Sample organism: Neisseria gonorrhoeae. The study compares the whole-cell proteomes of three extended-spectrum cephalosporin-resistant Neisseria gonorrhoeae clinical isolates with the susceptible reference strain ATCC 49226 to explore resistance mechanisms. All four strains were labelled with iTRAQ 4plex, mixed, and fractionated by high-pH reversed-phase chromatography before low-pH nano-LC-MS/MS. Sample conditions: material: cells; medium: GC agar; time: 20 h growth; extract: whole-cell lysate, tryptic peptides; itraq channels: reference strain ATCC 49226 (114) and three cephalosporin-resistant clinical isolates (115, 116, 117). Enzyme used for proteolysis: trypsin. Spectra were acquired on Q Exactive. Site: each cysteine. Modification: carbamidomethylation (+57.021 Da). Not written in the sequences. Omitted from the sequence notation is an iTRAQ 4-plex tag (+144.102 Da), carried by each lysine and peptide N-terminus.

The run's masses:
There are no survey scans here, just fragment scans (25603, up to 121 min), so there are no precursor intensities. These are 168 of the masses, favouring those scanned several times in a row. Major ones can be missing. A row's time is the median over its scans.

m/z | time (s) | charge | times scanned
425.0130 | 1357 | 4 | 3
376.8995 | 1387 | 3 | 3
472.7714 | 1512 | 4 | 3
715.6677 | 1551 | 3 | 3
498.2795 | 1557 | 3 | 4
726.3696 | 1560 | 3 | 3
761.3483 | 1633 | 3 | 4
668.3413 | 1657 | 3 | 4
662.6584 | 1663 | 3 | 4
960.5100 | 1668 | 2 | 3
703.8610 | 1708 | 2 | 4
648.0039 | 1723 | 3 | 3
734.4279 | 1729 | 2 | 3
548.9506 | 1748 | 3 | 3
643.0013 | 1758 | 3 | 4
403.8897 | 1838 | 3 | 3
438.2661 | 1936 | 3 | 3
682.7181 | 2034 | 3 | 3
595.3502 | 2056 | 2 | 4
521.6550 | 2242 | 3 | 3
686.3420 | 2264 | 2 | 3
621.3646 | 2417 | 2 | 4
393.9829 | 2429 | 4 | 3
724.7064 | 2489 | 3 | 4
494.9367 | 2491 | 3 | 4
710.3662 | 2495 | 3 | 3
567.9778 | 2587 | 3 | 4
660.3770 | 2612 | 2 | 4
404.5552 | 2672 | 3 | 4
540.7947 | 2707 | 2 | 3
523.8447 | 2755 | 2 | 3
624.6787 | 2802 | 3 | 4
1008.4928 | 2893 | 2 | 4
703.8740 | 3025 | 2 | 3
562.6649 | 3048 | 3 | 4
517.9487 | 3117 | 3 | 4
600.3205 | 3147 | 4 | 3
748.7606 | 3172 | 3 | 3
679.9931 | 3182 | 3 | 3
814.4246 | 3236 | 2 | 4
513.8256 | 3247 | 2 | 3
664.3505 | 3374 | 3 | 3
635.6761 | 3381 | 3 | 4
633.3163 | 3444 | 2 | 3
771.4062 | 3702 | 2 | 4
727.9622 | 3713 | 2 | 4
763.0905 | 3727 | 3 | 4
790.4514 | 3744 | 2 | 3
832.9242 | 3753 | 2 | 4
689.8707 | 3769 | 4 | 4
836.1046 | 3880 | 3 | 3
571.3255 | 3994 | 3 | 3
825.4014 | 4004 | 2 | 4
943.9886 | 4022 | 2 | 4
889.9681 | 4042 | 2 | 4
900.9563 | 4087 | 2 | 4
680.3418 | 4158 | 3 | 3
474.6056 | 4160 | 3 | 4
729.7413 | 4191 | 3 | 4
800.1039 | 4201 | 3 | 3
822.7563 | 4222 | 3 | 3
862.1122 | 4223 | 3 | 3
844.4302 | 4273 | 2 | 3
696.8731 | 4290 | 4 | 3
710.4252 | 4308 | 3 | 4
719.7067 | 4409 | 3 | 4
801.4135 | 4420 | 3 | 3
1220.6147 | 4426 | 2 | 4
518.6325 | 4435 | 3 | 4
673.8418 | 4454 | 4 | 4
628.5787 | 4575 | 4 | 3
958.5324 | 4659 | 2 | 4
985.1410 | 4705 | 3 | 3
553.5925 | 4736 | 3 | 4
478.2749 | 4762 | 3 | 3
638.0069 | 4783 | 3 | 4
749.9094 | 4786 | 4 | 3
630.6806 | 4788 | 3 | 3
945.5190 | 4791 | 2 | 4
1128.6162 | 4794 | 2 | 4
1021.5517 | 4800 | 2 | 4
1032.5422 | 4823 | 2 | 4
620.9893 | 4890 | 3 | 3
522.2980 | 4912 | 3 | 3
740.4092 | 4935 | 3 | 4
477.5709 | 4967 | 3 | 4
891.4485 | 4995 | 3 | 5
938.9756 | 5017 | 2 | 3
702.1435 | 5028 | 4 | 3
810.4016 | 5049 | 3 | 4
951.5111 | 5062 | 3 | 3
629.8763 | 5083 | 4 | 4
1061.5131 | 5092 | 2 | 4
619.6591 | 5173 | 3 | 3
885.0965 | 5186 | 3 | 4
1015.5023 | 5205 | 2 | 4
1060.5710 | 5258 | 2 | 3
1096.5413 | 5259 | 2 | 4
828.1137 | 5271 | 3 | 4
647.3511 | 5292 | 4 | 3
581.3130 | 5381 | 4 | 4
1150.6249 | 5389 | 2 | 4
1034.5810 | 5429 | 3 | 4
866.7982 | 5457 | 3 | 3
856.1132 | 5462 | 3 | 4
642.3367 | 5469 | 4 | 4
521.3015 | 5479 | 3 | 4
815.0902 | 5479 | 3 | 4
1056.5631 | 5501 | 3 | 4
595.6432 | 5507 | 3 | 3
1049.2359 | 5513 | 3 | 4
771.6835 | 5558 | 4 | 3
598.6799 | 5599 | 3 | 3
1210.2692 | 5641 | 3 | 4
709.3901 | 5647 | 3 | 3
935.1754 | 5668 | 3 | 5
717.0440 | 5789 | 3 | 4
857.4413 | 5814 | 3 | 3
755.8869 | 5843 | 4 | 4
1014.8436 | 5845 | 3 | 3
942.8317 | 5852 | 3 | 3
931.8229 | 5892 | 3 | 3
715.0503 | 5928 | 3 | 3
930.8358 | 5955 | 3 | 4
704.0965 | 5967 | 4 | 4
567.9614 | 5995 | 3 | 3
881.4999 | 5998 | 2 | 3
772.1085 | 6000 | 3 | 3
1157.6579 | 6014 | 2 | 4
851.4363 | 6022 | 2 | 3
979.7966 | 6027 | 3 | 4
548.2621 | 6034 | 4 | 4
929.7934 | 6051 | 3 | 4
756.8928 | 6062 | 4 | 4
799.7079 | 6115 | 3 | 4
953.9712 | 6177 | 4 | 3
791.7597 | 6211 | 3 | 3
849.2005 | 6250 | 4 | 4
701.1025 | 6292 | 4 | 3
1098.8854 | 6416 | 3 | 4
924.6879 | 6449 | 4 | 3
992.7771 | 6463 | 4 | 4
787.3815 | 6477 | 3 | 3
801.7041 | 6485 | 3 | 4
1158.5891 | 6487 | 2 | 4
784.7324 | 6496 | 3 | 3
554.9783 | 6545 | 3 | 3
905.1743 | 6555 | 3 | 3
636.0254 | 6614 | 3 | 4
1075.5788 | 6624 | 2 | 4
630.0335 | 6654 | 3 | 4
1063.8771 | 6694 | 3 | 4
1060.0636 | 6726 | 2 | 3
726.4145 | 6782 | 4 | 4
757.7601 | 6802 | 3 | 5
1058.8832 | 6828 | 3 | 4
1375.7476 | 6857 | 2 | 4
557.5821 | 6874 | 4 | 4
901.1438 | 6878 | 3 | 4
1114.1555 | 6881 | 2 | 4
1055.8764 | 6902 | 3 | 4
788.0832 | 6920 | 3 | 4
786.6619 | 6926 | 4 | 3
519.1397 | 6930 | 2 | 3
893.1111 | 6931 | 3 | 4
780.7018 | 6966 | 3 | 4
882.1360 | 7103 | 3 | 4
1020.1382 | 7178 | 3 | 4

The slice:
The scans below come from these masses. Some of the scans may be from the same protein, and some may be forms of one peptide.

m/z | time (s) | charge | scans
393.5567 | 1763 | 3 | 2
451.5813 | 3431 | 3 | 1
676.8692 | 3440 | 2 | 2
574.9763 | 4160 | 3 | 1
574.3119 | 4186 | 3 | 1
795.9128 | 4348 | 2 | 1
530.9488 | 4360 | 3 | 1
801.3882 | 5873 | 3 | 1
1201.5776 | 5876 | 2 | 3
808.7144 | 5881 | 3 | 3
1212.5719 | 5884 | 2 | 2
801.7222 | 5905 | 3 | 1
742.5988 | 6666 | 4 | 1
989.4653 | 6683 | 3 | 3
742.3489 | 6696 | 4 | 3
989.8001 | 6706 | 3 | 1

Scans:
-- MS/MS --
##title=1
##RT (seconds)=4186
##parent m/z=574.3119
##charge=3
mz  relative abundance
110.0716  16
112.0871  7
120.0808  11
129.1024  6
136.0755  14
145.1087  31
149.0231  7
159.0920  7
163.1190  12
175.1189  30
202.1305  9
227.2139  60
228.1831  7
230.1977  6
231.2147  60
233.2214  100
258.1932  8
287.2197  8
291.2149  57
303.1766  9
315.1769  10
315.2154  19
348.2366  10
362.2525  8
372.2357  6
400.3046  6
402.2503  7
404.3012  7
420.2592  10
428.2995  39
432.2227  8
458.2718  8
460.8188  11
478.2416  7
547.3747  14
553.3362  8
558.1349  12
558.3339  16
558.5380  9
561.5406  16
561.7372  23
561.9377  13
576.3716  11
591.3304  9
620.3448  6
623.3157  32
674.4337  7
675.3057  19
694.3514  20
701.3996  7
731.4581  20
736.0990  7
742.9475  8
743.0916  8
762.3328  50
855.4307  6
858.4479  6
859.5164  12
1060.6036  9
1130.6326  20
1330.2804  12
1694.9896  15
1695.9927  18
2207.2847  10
Fragment assignments:
y8 762.3328
b3 428.2995
tag ion 145.1087
y1 175.1189
b6 731.4581
y15-H2O++ 694.3514
b2 315.2154
y7 675.3057
b8 859.5164
imm. F 120.0808
b1 202.1305
y3 303.1766
a2 287.2197
y4 432.2227
b5 674.4337
imm. R-NH3 112.0871
a3 400.3046
Best match: GILFVGAGVSGGEEGAR as its M+1 isotope (99%)

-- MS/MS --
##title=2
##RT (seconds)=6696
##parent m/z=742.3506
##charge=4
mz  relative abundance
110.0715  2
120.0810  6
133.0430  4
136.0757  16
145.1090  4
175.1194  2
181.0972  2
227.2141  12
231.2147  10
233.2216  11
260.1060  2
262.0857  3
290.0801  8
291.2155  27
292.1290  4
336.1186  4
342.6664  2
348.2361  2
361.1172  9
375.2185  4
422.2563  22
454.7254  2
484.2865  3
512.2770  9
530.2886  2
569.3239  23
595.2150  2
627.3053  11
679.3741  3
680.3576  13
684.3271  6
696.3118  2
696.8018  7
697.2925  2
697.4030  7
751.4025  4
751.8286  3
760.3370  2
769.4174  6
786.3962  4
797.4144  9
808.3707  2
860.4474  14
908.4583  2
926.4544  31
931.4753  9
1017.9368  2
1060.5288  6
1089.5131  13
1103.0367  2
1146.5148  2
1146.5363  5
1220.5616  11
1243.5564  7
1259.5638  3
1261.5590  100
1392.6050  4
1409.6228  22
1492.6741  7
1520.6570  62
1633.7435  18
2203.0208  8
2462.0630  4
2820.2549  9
Fragment assignments:
b10 1261.5590
b12 1520.6570
b7 926.4544
y1 291.2155
y3 569.3239
y2 422.2563
b13 1633.7435
imm. Y 136.0757
y5 860.4474
b8 1089.5131
y4-NH3 680.3576
y8 1220.5616
b4 627.3053
y6 931.4753
b6 797.4144
b3 512.2770
internal CEA 361.1172
internal CE 290.0801
b11++ 696.8018
a12 1492.6741
b10-H2O 1243.5564
a6 769.4174
y7 1060.5288
imm. F 120.0810
b5 684.3271
b9 1146.5363
tag ion 145.1090
b11 1392.6050
internal YQ 292.1290
b2 375.2185
internal YGD 336.1186
imm. C(cam) 133.0430
y4-H2O 679.3741
a3 484.2865
b12-H2O++ 751.8286
internal CE-CO 262.0857
internal MQ 260.1060
b13-H2O++ 808.3707
b7-H2O++ 454.7254
imm. H 110.0715
b5++ 342.6664
Best match: MVHN(deam)GIEYGDMQLICEAYQFMK (99%)

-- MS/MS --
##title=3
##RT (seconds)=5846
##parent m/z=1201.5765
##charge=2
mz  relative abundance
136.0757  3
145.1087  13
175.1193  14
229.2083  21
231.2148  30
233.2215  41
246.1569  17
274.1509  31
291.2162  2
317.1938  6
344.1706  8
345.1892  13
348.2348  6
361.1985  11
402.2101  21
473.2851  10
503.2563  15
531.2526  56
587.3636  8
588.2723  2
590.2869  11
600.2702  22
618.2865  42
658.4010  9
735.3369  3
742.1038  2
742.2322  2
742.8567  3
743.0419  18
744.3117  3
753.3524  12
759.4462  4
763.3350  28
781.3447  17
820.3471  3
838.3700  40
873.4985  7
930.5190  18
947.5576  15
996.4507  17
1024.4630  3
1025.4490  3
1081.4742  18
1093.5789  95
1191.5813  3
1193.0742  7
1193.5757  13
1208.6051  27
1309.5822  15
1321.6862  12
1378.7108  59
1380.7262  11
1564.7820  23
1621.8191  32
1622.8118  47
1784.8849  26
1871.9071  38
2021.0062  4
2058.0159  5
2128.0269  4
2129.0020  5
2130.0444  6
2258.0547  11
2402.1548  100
Fragment assignments:
prec 2402.1548
y9 1093.5789
y12 1378.7108
b4 531.2526
y14 isotope 1622.8118
b5 618.2865
b7 838.3700
y16 1871.9071
y14 1621.8191
b1 274.1509
b6-H2O 763.3350
y10 1208.6051
y15 1784.8849
y13 1564.7820
b5-H2O 600.2702
b3 402.2101
y8 930.5190
b9 1081.4742
a1 246.1569
a8 996.4507
b6 781.3447
b11 1309.5822
a4 503.2563
y1 175.1193
tag ion 145.1087
prec-NH3++ isotope 1193.5757
b2 345.1892
y11 1321.6862
a6 753.3524
a5 590.2869
y2 361.1985
y5 658.4010
y4 587.3636
y2-NH3 344.1706
prec-NH3++ 1193.0742
y7 873.4985
a2 317.1938
y19 2129.0020
y6 759.4462
b7-H2O 820.3471
imm. Y 136.0757
b8 1024.4630
y10-NH3 1191.5813
Best match: EAGESYGWGLDYGNTALLWR (99%)

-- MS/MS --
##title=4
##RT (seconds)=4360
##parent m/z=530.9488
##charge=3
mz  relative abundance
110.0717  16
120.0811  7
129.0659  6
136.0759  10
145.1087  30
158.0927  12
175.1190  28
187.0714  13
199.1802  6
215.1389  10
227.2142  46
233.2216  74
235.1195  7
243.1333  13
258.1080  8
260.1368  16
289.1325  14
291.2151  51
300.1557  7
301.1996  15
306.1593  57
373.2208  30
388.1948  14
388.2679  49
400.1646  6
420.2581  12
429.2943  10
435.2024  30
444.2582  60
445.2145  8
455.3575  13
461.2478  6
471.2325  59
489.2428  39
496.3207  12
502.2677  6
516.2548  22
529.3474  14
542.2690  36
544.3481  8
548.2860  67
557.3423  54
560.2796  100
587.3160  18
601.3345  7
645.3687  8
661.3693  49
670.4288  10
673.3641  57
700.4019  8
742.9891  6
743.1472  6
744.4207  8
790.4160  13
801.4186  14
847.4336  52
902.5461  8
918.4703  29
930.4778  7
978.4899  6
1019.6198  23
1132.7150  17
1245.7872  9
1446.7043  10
Fragment assignments:
b4 560.2796
y4 548.2860
b3-H2O 471.2325
b5 673.3641
y2 306.1593
y7 847.4336
y5 661.3693
b3 489.2428
b4-H2O 542.2690
y3 435.2024
tag ion 145.1087
y8 918.4703
y1 175.1190
b1 260.1368
y2-NH3 289.1325
b7 801.4186
b2 388.1948
internal GE 187.0714
internal EI 243.1333
y6 790.4160
y1-NH3 158.0927
internal EI-CO 215.1389
a5 645.3687
internal AGE 258.1080
internal GEI 300.1557
a3 461.2478
internal AG 129.0659
Best match: DQTALAGEIIEMR (99%)

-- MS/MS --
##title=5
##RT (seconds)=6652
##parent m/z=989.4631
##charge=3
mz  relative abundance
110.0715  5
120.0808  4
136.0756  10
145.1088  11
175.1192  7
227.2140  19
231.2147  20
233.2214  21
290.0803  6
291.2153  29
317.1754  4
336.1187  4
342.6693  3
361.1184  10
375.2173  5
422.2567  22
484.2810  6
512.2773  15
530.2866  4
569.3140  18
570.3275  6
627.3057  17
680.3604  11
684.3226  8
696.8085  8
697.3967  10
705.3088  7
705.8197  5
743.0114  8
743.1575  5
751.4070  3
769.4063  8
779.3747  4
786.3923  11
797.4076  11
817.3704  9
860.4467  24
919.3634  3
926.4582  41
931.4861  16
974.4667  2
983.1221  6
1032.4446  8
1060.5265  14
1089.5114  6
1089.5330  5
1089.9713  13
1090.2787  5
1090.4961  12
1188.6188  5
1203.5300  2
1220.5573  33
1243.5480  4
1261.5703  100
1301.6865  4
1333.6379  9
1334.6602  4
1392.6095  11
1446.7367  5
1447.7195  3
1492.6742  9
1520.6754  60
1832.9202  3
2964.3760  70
The same neutral mass as scan 2, at another charge. Recurring here: that scan's b12, y1, y2, y3, y5, y6, y7 and y8.
Fragment assignments:
b10 1261.5703
b12 1520.6754
b7 926.4582
y8 1220.5573
y1 291.2153
y5 860.4467
y2 422.2567
y3 569.3140
b4 627.3057
y6 931.4861
b3 512.2773
y7 1060.5265
b6 797.4076
y4-NH3 680.3604
tag ion 145.1088
b11 1392.6095
internal CEA 361.1184
imm. Y 136.0756
b13++ 817.3704
a12 1492.6742
y9 1333.6379
b11++ 696.8085
b5 684.3226
b8 1089.5114
a3 484.2810
internal CE 290.0803
imm. H 110.0715
b2 375.2173
y10 1446.7367
imm. F 120.0808
b10-H2O 1243.5480
internal YGD 336.1187
y11-NH3++ 779.3747
b5++ 342.6693
y8-NH3 1203.5300
Best match: MVHN(deam)GIEYGDMQLICEAYQFMK (99%)

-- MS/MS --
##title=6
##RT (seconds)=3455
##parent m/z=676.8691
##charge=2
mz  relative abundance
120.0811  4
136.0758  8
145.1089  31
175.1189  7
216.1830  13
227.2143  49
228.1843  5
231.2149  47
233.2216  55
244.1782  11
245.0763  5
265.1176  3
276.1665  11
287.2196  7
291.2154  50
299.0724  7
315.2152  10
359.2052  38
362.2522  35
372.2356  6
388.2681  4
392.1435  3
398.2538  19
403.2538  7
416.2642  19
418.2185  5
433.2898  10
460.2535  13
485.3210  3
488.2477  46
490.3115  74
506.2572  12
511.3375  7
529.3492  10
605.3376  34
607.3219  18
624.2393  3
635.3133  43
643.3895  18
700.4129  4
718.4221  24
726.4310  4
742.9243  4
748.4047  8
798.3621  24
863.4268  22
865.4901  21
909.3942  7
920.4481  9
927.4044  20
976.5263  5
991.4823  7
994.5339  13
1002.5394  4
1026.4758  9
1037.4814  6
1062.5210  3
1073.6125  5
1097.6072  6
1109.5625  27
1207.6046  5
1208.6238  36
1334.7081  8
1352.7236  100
Fragment assignments:
prec 1352.7236
y4 490.3115
y1 291.2154
b3 488.2477
b4 635.3133
b2 359.2052
y2 362.2522
y5 605.3376
tag ion 145.1089
y9 1109.5625
y6 718.4221
b6 863.4268
y7 865.4901
y3-NH3 416.2642
a4 607.3219
y8 994.5339
a3 460.2535
a1 216.1830
b1 244.1782
y3 433.2898
b7 920.4481
b5 748.4047
b8 991.4823
y8-H2O 976.5263
internal DE 245.0763
imm. F 120.0811
internal DEF 392.1435
b9 1062.5210
Best match: VDEFLN(deam)GAAK (99%)

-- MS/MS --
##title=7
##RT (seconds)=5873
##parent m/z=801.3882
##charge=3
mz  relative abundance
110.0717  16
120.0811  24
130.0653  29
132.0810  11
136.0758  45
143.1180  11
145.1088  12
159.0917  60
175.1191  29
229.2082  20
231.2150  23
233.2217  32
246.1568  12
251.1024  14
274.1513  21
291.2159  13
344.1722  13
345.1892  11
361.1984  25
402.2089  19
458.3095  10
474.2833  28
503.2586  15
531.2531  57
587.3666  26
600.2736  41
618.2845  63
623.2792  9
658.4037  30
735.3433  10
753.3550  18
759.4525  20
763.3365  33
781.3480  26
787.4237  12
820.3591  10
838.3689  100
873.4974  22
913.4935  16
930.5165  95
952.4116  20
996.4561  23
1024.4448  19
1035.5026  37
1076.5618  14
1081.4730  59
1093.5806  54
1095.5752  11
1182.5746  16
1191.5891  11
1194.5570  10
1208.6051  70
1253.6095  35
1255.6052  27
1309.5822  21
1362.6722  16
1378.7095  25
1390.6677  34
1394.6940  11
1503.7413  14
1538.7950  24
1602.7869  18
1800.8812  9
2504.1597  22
The same neutral mass as scan 3, in a different charge state and at about the same time. The peaks in common include scan 3's y4, y5, y6, y7, y8, y9, y10 and y12.
Fragment assignments:
b7 838.3689
y8 930.5165
y10 1208.6051
b5 618.2845
imm. W 159.0917
b9 1081.4730
b4 531.2531
y9 1093.5806
imm. Y 136.0758
b5-H2O 600.2736
b6-H2O 763.3365
y5 658.4037
y1 175.1191
y3 474.2833
b6 781.3480
y4 587.3666
y2 361.1984
y12 1378.7095
a8 996.4561
y7 873.4974
b11 1309.5822
b1 274.1513
y6 759.4525
b8 1024.4448
b3 402.2089
a6 753.3550
y8-NH3 913.4935
a4 503.2586
y9-NH3 1076.5618
internal SY 251.1024
y2-NH3 344.1722
tag ion 145.1088
a1 246.1568
b2 345.1892
y10-NH3 1191.5891
b7-H2O 820.3591
b10 1194.5570
Best match: EAGESYGWGLDYGNTALLWR (99%)

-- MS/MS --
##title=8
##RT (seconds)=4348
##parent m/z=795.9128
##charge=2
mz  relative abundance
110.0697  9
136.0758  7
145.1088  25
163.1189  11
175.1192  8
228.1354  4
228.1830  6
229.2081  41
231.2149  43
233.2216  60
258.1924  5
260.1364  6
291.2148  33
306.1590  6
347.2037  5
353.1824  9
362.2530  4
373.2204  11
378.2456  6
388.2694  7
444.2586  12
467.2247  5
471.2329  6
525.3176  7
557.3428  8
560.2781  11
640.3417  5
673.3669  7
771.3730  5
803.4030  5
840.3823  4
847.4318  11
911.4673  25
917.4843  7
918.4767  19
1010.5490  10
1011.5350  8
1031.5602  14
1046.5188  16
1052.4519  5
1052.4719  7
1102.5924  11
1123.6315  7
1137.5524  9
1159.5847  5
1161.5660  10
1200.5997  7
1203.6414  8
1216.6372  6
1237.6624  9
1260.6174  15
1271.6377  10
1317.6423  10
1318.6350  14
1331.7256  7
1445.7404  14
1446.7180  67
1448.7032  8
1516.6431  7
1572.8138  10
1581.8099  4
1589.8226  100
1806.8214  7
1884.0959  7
The same neutral mass as scan 4, at another charge and at about the same time. Shared peaks include that scan's b1, b4, b5, y1, y2, y7 and y8.
Fragment assignments:
tag ion 145.1088
y8 918.4767
y9 1031.5602
b4 560.2781
y10 1102.5924
y7 847.4318
y11 1203.6414
y1 175.1192
b5 673.3669
y2 306.1590
b1 260.1364
b3-H2O 471.2329
Best match: DQTALAGEIIEMR (90%)

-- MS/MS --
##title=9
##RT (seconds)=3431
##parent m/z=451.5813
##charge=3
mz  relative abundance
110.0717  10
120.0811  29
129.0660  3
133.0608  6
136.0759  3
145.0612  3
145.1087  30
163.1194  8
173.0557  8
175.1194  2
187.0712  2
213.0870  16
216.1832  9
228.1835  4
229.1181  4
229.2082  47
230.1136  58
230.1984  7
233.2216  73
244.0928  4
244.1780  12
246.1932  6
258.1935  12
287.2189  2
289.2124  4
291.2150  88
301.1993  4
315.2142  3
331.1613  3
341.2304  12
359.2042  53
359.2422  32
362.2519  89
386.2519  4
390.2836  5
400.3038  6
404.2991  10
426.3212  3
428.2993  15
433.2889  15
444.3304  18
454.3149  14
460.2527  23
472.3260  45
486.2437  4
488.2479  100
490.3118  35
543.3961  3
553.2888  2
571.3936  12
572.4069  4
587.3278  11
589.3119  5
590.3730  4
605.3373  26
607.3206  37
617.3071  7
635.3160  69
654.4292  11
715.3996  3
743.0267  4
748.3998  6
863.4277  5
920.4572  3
The same neutral mass as scan 6, in a different charge state and at about the same time. The peaks in common include scan 6's b5, b6, b7, y1, y2, y3, y4 and y5.
Fragment assignments:
b3 488.2479
y2 362.2519
y1 291.2150
b4 635.3160
b2 359.2042
a4 607.3206
y4 490.3118
tag ion 145.1087
imm. F 120.0811
y5 605.3373
a3 460.2527
y3 433.2889
b1 244.1780
a1 216.1832
internal N(deam)G 173.0557
b4-H2O 617.3071
b5 748.3998
b6 863.4277
internal LN(deam) 229.1181
internal N(deam)GA 244.0928
b7 920.4572
internal GA 129.0660
internal N(deam)G-CO 145.0612
Best match: VDEFLN(deam)GAAK (99%)

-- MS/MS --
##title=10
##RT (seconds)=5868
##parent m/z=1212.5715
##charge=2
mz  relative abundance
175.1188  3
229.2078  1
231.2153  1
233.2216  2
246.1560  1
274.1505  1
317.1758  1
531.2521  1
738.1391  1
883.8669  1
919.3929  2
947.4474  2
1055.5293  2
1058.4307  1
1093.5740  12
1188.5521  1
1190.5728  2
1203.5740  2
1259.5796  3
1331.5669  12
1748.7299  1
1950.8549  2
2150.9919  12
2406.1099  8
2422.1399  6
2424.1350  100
Fragment assignments:
prec 2424.1350
y19 2150.9919
y9 1093.5740
b11 1331.5669
y1 175.1188
prec-H2O++ 1203.5740
b17 1950.8549
y16++ 947.4474
b4 531.2521
b15-H2O 1748.7299
b1 274.1505
a1 246.1560
Best match: EAGESYGWGLDYGNTALLWR, carrying a sodium ion in place of a proton (+21.982 Da) at an undetermined site (40%)

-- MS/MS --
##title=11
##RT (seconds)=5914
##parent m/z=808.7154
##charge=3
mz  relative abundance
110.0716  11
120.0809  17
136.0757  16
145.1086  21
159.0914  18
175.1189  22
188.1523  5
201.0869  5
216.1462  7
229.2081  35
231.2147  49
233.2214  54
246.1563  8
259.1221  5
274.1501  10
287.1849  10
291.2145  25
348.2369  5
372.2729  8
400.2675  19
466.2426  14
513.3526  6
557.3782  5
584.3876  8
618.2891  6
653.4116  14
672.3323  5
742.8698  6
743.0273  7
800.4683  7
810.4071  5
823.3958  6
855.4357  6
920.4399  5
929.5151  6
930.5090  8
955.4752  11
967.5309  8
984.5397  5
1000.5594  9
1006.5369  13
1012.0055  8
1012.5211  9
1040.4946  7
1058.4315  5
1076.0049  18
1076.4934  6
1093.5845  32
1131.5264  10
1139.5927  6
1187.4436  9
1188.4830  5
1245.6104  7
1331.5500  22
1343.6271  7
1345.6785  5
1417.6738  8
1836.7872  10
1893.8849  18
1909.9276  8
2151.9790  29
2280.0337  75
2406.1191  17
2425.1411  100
Fragment assignments:
y9 1093.5845
y1 175.1189
b11 1331.5500
tag ion 145.1086
y19++ 1076.0049
imm. W 159.0914
y16 1893.8849
imm. Y 136.0757
b1 274.1501
y8 930.5090
a1 246.1563
y18++ 1040.4946
b5 618.2891
y11++ 672.3323
Best match: EAGESYGWGLDYGNTALLWR with a sodium ion in place of a proton (+21.982 Da); the site is not settled (40%)

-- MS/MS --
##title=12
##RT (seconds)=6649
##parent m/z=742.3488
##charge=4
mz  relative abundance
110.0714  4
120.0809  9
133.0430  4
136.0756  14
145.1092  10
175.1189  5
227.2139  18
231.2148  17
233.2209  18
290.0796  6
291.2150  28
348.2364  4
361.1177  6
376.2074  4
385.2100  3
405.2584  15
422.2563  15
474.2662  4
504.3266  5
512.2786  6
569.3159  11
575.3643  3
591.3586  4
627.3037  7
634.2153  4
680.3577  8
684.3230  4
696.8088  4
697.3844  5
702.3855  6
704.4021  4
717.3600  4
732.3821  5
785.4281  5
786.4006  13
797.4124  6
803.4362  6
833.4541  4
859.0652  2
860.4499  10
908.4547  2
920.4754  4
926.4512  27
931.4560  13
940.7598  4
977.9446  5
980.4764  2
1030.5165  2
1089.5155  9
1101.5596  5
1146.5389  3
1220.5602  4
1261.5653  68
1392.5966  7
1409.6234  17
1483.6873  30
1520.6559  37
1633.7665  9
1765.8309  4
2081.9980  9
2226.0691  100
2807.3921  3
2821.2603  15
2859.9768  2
Same neutral mass as scan 5, in a different charge state and at about the same time. Shared peaks include scan 5's b10, b11, b11++, b12, y1, y2, y5 and y8.
Fragment assignments:
b10 1261.5653
b12 1520.6559
prec++ 1483.6873
y1 291.2150
b7 926.4512
y2 422.2563
imm. Y 136.0756
tag ion 145.1092
y5 860.4499
b13 1633.7665
imm. F 120.0809
b8 1089.5155
y4-NH3 680.3577
b4 627.3037
b11 1392.5966
b3 512.2786
internal CEA 361.1177
internal CE 290.0796
b6 797.4124
y4 697.3844
b11++ 696.8088
y8 1220.5602
imm. H 110.0714
b5 684.3230
imm. C(cam) 133.0430
b9 1146.5389
b7-H2O 908.4547
Best match: MVHN(deam)GIEYGDMQLICEAYQFMK (99%)

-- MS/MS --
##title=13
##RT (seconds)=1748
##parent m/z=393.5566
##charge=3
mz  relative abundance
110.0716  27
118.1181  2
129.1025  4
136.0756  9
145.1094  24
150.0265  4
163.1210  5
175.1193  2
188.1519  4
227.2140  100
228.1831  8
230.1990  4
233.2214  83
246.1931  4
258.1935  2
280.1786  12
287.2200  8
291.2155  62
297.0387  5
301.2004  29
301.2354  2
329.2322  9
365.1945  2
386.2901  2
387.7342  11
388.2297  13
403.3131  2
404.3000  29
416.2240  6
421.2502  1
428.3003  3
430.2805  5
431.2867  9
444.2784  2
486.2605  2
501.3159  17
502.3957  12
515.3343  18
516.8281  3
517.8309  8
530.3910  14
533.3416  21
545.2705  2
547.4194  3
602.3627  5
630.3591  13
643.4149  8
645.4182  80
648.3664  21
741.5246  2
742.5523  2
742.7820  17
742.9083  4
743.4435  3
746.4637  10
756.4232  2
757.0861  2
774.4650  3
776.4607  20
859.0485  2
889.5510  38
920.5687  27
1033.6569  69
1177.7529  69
Fragment assignments: no ion series assigned
Best match: no peptide assigned

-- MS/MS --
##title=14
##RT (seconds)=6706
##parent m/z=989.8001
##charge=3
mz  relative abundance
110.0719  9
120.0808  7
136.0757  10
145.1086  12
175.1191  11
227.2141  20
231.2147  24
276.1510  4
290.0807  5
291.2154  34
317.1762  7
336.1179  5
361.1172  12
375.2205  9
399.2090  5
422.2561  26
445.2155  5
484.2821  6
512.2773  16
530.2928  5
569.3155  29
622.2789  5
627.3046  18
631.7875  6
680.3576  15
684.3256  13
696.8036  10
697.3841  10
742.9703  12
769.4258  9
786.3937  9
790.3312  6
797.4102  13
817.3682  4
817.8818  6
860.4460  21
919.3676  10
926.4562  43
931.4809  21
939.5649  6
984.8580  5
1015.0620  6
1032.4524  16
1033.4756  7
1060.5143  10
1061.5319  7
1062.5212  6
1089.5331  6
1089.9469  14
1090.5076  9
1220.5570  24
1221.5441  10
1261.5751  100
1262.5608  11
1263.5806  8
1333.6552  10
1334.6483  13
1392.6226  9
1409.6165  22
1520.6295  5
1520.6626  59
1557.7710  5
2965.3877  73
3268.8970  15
Fragment assignments:
b10 1261.5751
b12 1520.6626
b7 926.4562
y1 291.2154
y3 569.3155
y2 422.2561
y8 1220.5570
y5 860.4460
y6 931.4809
b4 627.3046
b3 512.2773
y4-NH3 680.3576
y9 isotope 1334.6483
b5 684.3256
b6 797.4102
tag ion 145.1086
internal CEA 361.1172
b11++ 696.8036
imm. Y 136.0757
y4 697.3841
y7 1060.5143
y9 1333.6552
b2 375.2205
imm. H 110.0719
b11 1392.6226
imm. F 120.0808
a3 484.2821
b8 1089.5331
internal CE 290.0807
internal YGD 336.1179
b10-H2O++ 622.2789
y11-NH3 1557.7710
b6++ 399.2090
b13++ 817.3682
b1 276.1510
Best match: MVHN(deam)GIEYGDMQLICEAYQFMK as its M+1 isotope (90%)

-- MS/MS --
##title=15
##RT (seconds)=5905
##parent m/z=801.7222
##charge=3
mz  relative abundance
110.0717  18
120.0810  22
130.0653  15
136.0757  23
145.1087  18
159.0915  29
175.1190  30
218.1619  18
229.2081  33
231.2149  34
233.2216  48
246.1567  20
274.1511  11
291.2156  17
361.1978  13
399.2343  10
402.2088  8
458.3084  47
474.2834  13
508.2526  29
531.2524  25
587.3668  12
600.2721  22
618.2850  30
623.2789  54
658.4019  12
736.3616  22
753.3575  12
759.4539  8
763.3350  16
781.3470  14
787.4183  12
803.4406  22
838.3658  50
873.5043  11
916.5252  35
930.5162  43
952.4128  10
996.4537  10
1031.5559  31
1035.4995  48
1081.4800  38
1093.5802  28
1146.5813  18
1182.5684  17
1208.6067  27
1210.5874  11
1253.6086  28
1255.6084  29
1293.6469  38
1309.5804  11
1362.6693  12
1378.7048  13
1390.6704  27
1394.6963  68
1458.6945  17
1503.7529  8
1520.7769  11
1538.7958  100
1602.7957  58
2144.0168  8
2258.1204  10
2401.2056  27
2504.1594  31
Fragment assignments:
b7 838.3658
y8 930.5162
b9 1081.4800
b5 618.2850
y1 175.1190
imm. W 159.0915
y9 1093.5802
y10 1208.6067
b4 531.2524
imm. Y 136.0757
b5-H2O 600.2721
a1 246.1567
tag ion 145.1087
b6-H2O 763.3350
b6 781.3470
y3 474.2834
y12 1378.7048
y2 361.1978
y4 587.3668
a6 753.3575
y5 658.4019
b11 1309.5804
y7 873.5043
b1 274.1511
b3 402.2088
y6 759.4539
Best match: EAGESYGWGLDYGNTALLWR as its M+1 isotope (99%)

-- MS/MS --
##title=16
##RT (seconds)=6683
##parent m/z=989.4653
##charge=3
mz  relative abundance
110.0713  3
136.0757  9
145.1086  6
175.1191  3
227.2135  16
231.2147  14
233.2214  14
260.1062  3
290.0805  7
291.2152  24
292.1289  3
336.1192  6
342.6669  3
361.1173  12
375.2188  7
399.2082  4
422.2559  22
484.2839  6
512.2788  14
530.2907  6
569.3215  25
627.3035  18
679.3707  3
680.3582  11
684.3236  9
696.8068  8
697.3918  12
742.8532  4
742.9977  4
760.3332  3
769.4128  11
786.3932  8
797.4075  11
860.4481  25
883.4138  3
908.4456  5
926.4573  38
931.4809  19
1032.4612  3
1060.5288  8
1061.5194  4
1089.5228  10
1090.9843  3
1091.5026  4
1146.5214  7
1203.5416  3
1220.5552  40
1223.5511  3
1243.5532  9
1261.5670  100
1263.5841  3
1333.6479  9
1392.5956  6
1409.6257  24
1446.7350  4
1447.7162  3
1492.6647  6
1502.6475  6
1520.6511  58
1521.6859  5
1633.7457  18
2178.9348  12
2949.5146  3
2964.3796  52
Same neutral mass as scan 2, in a different charge state and at about the same time. The peaks in common include scan 2's b13, y1, y2, y3, y5, y6, y7 and y8.
Fragment assignments:
b10 1261.5670
b12 1520.6511
y8 1220.5552
b7 926.4573
y3 569.3215
y5 860.4481
y1 291.2152
y2 422.2559
y6 931.4809
b13 1633.7457
b4 627.3035
b3 512.2788
y4 697.3918
internal CEA 361.1173
b6 797.4075
y4-NH3 680.3582
a6 769.4128
b8 1089.5228
y9 1333.6479
imm. Y 136.0757
b10-H2O 1243.5532
b5 684.3236
b11++ 696.8068
y7 1060.5288
b9 1146.5214
b2 375.2188
internal CE 290.0805
b11 1392.5956
a3 484.2839
tag ion 145.1086
internal YGD 336.1192
a12 1492.6647
b12-H2O 1502.6475
b7-H2O 908.4456
a8 1061.5194
b6++ 399.2082
y10 1446.7350
y4-H2O 679.3707
internal YQ 292.1289
y8-NH3 1203.5416
internal MQ 260.1062
imm. H 110.0713
b5++ 342.6669
Best match: MVHN(deam)GIEYGDMQLICEAYQFMK (99%)

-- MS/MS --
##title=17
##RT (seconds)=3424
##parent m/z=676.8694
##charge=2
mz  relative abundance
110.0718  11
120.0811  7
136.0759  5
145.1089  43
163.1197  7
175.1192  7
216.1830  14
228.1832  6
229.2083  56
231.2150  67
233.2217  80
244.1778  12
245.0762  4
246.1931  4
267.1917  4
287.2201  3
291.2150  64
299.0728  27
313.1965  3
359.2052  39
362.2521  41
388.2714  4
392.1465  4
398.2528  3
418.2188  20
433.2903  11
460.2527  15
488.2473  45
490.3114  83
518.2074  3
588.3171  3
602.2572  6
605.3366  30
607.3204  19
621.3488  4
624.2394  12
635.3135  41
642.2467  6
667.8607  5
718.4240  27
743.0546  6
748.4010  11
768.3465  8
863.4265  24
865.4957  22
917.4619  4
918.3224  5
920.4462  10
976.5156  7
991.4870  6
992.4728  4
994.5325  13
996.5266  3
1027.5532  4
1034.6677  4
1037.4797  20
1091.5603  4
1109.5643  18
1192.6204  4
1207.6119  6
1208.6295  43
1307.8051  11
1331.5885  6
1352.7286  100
Same precursor as scan 6. Shared peaks include scan 6's y2, y3, y4, y5, y6, y7, y8 and y9.
Fragment assignments:
prec 1352.7286
y4 490.3114
y1 291.2150
b3 488.2473
tag ion 145.1089
b4 635.3135
y2 362.2521
b2 359.2052
y5 605.3366
y6 718.4240
b6 863.4265
y7 865.4957
a4 607.3204
y9 1109.5643
a3 460.2527
a1 216.1830
y8 994.5325
b1 244.1778
b5 748.4010
y3 433.2903
b7 920.4462
imm. F 120.0811
y8-H2O 976.5156
b8 991.4870
prec-H2O++ 667.8607
internal DE 245.0762
internal DEF 392.1465
y5-NH3 588.3171
Best match: VDEFLN(deam)GAAK (99%)

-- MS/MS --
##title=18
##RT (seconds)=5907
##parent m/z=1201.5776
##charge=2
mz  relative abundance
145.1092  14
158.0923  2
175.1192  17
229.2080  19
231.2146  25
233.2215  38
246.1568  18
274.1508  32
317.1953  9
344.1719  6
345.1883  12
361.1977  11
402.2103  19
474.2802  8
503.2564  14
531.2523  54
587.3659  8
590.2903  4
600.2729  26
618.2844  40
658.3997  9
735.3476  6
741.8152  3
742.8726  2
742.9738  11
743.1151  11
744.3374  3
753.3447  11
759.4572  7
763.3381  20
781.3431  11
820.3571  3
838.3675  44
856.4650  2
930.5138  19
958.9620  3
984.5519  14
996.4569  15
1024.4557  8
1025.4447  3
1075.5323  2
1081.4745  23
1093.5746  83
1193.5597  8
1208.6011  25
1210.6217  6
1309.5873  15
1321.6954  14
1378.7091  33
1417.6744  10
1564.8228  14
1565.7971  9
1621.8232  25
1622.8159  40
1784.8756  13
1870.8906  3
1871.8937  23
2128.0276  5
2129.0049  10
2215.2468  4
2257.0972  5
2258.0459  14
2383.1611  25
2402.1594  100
The same neutral mass as scan 7, at another charge. Recurring here: scan 7's y3, y4, y5, y6, y8, y9, y10 and y12.
Fragment assignments:
prec 2402.1594
y9 1093.5746
b4 531.2523
b7 838.3675
b5 618.2844
y14 isotope 1622.8159
y12 1378.7091
b1 274.1508
b5-H2O 600.2729
y14 1621.8232
y10 1208.6011
y16 1871.8937
b9 1081.4745
b6-H2O 763.3381
y8 930.5138
b3 402.2103
a1 246.1568
y1 175.1192
b11 1309.5873
a8 996.4569
tag ion 145.1092
a4 503.2564
y11 1321.6954
y15 1784.8756
b2 345.1883
b6 781.3431
y2 361.1977
y19 2129.0049
a2 317.1953
y5 658.3997
y4 587.3659
b8 1024.4557
y3 474.2802
y6 759.4572
y2-NH3 344.1719
a5 590.2903
b7-H2O 820.3571
y7-NH3 856.4650
y1-NH3 158.0923
Best match: EAGESYGWGLDYGNTALLWR (99%)

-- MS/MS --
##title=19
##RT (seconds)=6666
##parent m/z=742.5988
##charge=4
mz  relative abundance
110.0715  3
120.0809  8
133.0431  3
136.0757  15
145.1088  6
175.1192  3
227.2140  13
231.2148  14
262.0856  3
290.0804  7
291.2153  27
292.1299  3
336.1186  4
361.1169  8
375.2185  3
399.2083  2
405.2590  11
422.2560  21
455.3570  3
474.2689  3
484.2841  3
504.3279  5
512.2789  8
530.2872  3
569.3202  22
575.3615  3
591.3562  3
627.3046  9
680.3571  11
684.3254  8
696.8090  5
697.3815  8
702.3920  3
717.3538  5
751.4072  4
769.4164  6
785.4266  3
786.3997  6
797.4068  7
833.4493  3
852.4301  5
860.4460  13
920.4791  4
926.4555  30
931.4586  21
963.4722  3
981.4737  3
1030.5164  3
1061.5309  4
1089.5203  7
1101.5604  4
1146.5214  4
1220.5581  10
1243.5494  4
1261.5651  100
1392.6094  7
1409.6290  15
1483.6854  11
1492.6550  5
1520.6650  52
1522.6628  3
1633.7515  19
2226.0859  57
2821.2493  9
Fragment assignments:
b10 1261.5651
b12 1520.6650
b7 926.4555
y1 291.2153
y3 569.3202
y2 422.2560
b13 1633.7515
imm. Y 136.0757
y5 860.4460
prec++ 1483.6854
y4-NH3 680.3571
y8 1220.5581
b4 627.3046
imm. F 120.0809
b5 684.3254
y4 697.3815
internal CEA 361.1169
b3 512.2789
b11 1392.6094
b6 797.4068
b8 1089.5203
internal CE 290.0804
tag ion 145.1088
a6 769.4164
b11++ 696.8090
b10-H2O 1243.5494
internal YGD 336.1186
internal YQ 292.1299
b2 375.2185
a3 484.2841
internal CE-CO 262.0856
imm. H 110.0715
imm. C(cam) 133.0431
b6++ 399.2083
Best match: MVHN(deam)GIEYGDMQLICEAYQFMK as its M+1 isotope (90%)

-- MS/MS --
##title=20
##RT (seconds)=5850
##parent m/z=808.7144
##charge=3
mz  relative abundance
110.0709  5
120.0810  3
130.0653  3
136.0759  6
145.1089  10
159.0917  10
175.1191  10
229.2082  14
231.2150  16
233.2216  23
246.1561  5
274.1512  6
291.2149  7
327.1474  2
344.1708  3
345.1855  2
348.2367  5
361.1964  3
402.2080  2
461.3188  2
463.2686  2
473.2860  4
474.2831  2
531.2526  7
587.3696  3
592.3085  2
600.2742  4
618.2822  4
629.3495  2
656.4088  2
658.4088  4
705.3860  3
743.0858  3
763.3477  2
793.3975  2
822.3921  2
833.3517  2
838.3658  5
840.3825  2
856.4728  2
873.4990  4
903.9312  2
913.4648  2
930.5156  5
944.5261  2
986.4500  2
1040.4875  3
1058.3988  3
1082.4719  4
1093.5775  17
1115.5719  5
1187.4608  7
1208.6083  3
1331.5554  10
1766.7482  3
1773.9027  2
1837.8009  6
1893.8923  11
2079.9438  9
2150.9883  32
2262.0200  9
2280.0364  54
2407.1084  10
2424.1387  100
Against scan 7, the neutral mass is about 21.98 Da heavier. The peaks in common include scan 7's y1, y2, y3, y4, y5, y7, y8 and y9. Shifted by that mass: scan 7's b11 to 1331.5554.
Fragment assignments:
prec 2424.1387
y19 2150.9883
y9 1093.5775
y16 1893.8923
tag ion 145.1089
b11 1331.5554
imm. W 159.0917
y1 175.1191
y18 2079.9438
b4 531.2526
b16 1837.8009
b1 274.1512
imm. Y 136.0759
a1 246.1561
b7 838.3658
y8 930.5156
b5 618.2822
b5-H2O 600.2742
y5 658.4088
y7 873.4990
b15 1766.7482
y4 587.3696
y18++ 1040.4875
y2 361.1964
y2-NH3 344.1708
b6-H2O 763.3477
y14++ 822.3921
b3 402.2080
y3 474.2831
b2 345.1855
y15++ 903.9312
y7-NH3 856.4728
Best match: EAGESYGWGLDYGNTALLWR and a sodium ion in place of a proton (+21.982 Da), position not fixed by the fragments (90%)

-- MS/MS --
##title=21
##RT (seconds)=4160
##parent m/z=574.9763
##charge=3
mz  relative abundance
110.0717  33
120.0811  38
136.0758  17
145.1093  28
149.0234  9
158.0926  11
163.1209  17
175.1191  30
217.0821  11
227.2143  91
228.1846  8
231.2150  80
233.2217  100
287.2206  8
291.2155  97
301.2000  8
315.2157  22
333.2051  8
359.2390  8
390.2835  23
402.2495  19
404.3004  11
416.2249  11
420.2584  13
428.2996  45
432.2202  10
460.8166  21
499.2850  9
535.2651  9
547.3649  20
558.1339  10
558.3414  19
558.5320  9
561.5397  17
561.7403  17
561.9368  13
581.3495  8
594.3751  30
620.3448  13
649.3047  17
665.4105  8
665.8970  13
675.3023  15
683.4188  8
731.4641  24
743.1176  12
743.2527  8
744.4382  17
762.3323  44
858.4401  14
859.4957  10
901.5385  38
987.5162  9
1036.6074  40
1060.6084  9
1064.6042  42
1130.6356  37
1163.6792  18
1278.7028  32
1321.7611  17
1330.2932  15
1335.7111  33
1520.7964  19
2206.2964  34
Fragment assignments:
b3 428.2996
y8 762.3323
imm. F 120.0811
y1 175.1191
tag ion 145.1093
b6 731.4641
b2 315.2157
y7 675.3023
y1-NH3 158.0926
y4 432.2202
a2 287.2206
Best match: GILFVGAGVSGGEEGAR as its M+3 isotope (85%)

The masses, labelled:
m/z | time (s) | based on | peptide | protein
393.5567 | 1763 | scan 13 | unknown | -
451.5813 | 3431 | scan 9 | VDEFLN(deam)GAAK | gnd
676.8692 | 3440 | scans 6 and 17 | VDEFLN(deam)GAAK | gnd
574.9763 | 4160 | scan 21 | GILFVGAGVSGGEEGAR as its M+3 isotope | gnd
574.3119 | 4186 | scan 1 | GILFVGAGVSGGEEGAR as its M+1 isotope | gnd
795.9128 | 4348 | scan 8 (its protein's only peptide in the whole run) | DQTALAGEIIEMR | glnE (rests on one peptide)
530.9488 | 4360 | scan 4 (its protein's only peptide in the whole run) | DQTALAGEIIEMR | glnE (rests on one peptide)
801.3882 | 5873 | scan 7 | EAGESYGWGLDYGNTALLWR | gnd
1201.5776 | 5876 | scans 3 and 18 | EAGESYGWGLDYGNTALLWR | gnd
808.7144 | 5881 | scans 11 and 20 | EAGESYGWGLDYGNTALLWR plus a sodium ion in place of a proton (+21.982 Da), site not determined | gnd
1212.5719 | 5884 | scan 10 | EAGESYGWGLDYGNTALLWR + a sodium ion in place of a proton (+21.982 Da) (site open) (only a guess) | gnd, if the peptide is right
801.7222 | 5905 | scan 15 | EAGESYGWGLDYGNTALLWR as its M+1 isotope | gnd
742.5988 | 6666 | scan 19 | MVHN(deam)GIEYGDMQLICEAYQFMK as its M+1 isotope | gnd
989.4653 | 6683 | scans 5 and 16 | MVHN(deam)GIEYGDMQLICEAYQFMK | gnd
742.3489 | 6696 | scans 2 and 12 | MVHN(deam)GIEYGDMQLICEAYQFMK | gnd
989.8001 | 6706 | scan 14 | MVHN(deam)GIEYGDMQLICEAYQFMK as its M+1 isotope | gnd

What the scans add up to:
- Scans 1, 2, 3, 5, 6, 7, 9, 12, 14, 15, 16, 17, 18, 19, 20 and 21: 4 peptides of 6-phosphogluconate dehydrogenase, decarboxylating (gnd, Q83UJ4). These scans cover residues 38-47, 119-135, 184-205 and 342-361 of its 482 residues. Scans 10 and 11 may belong here too.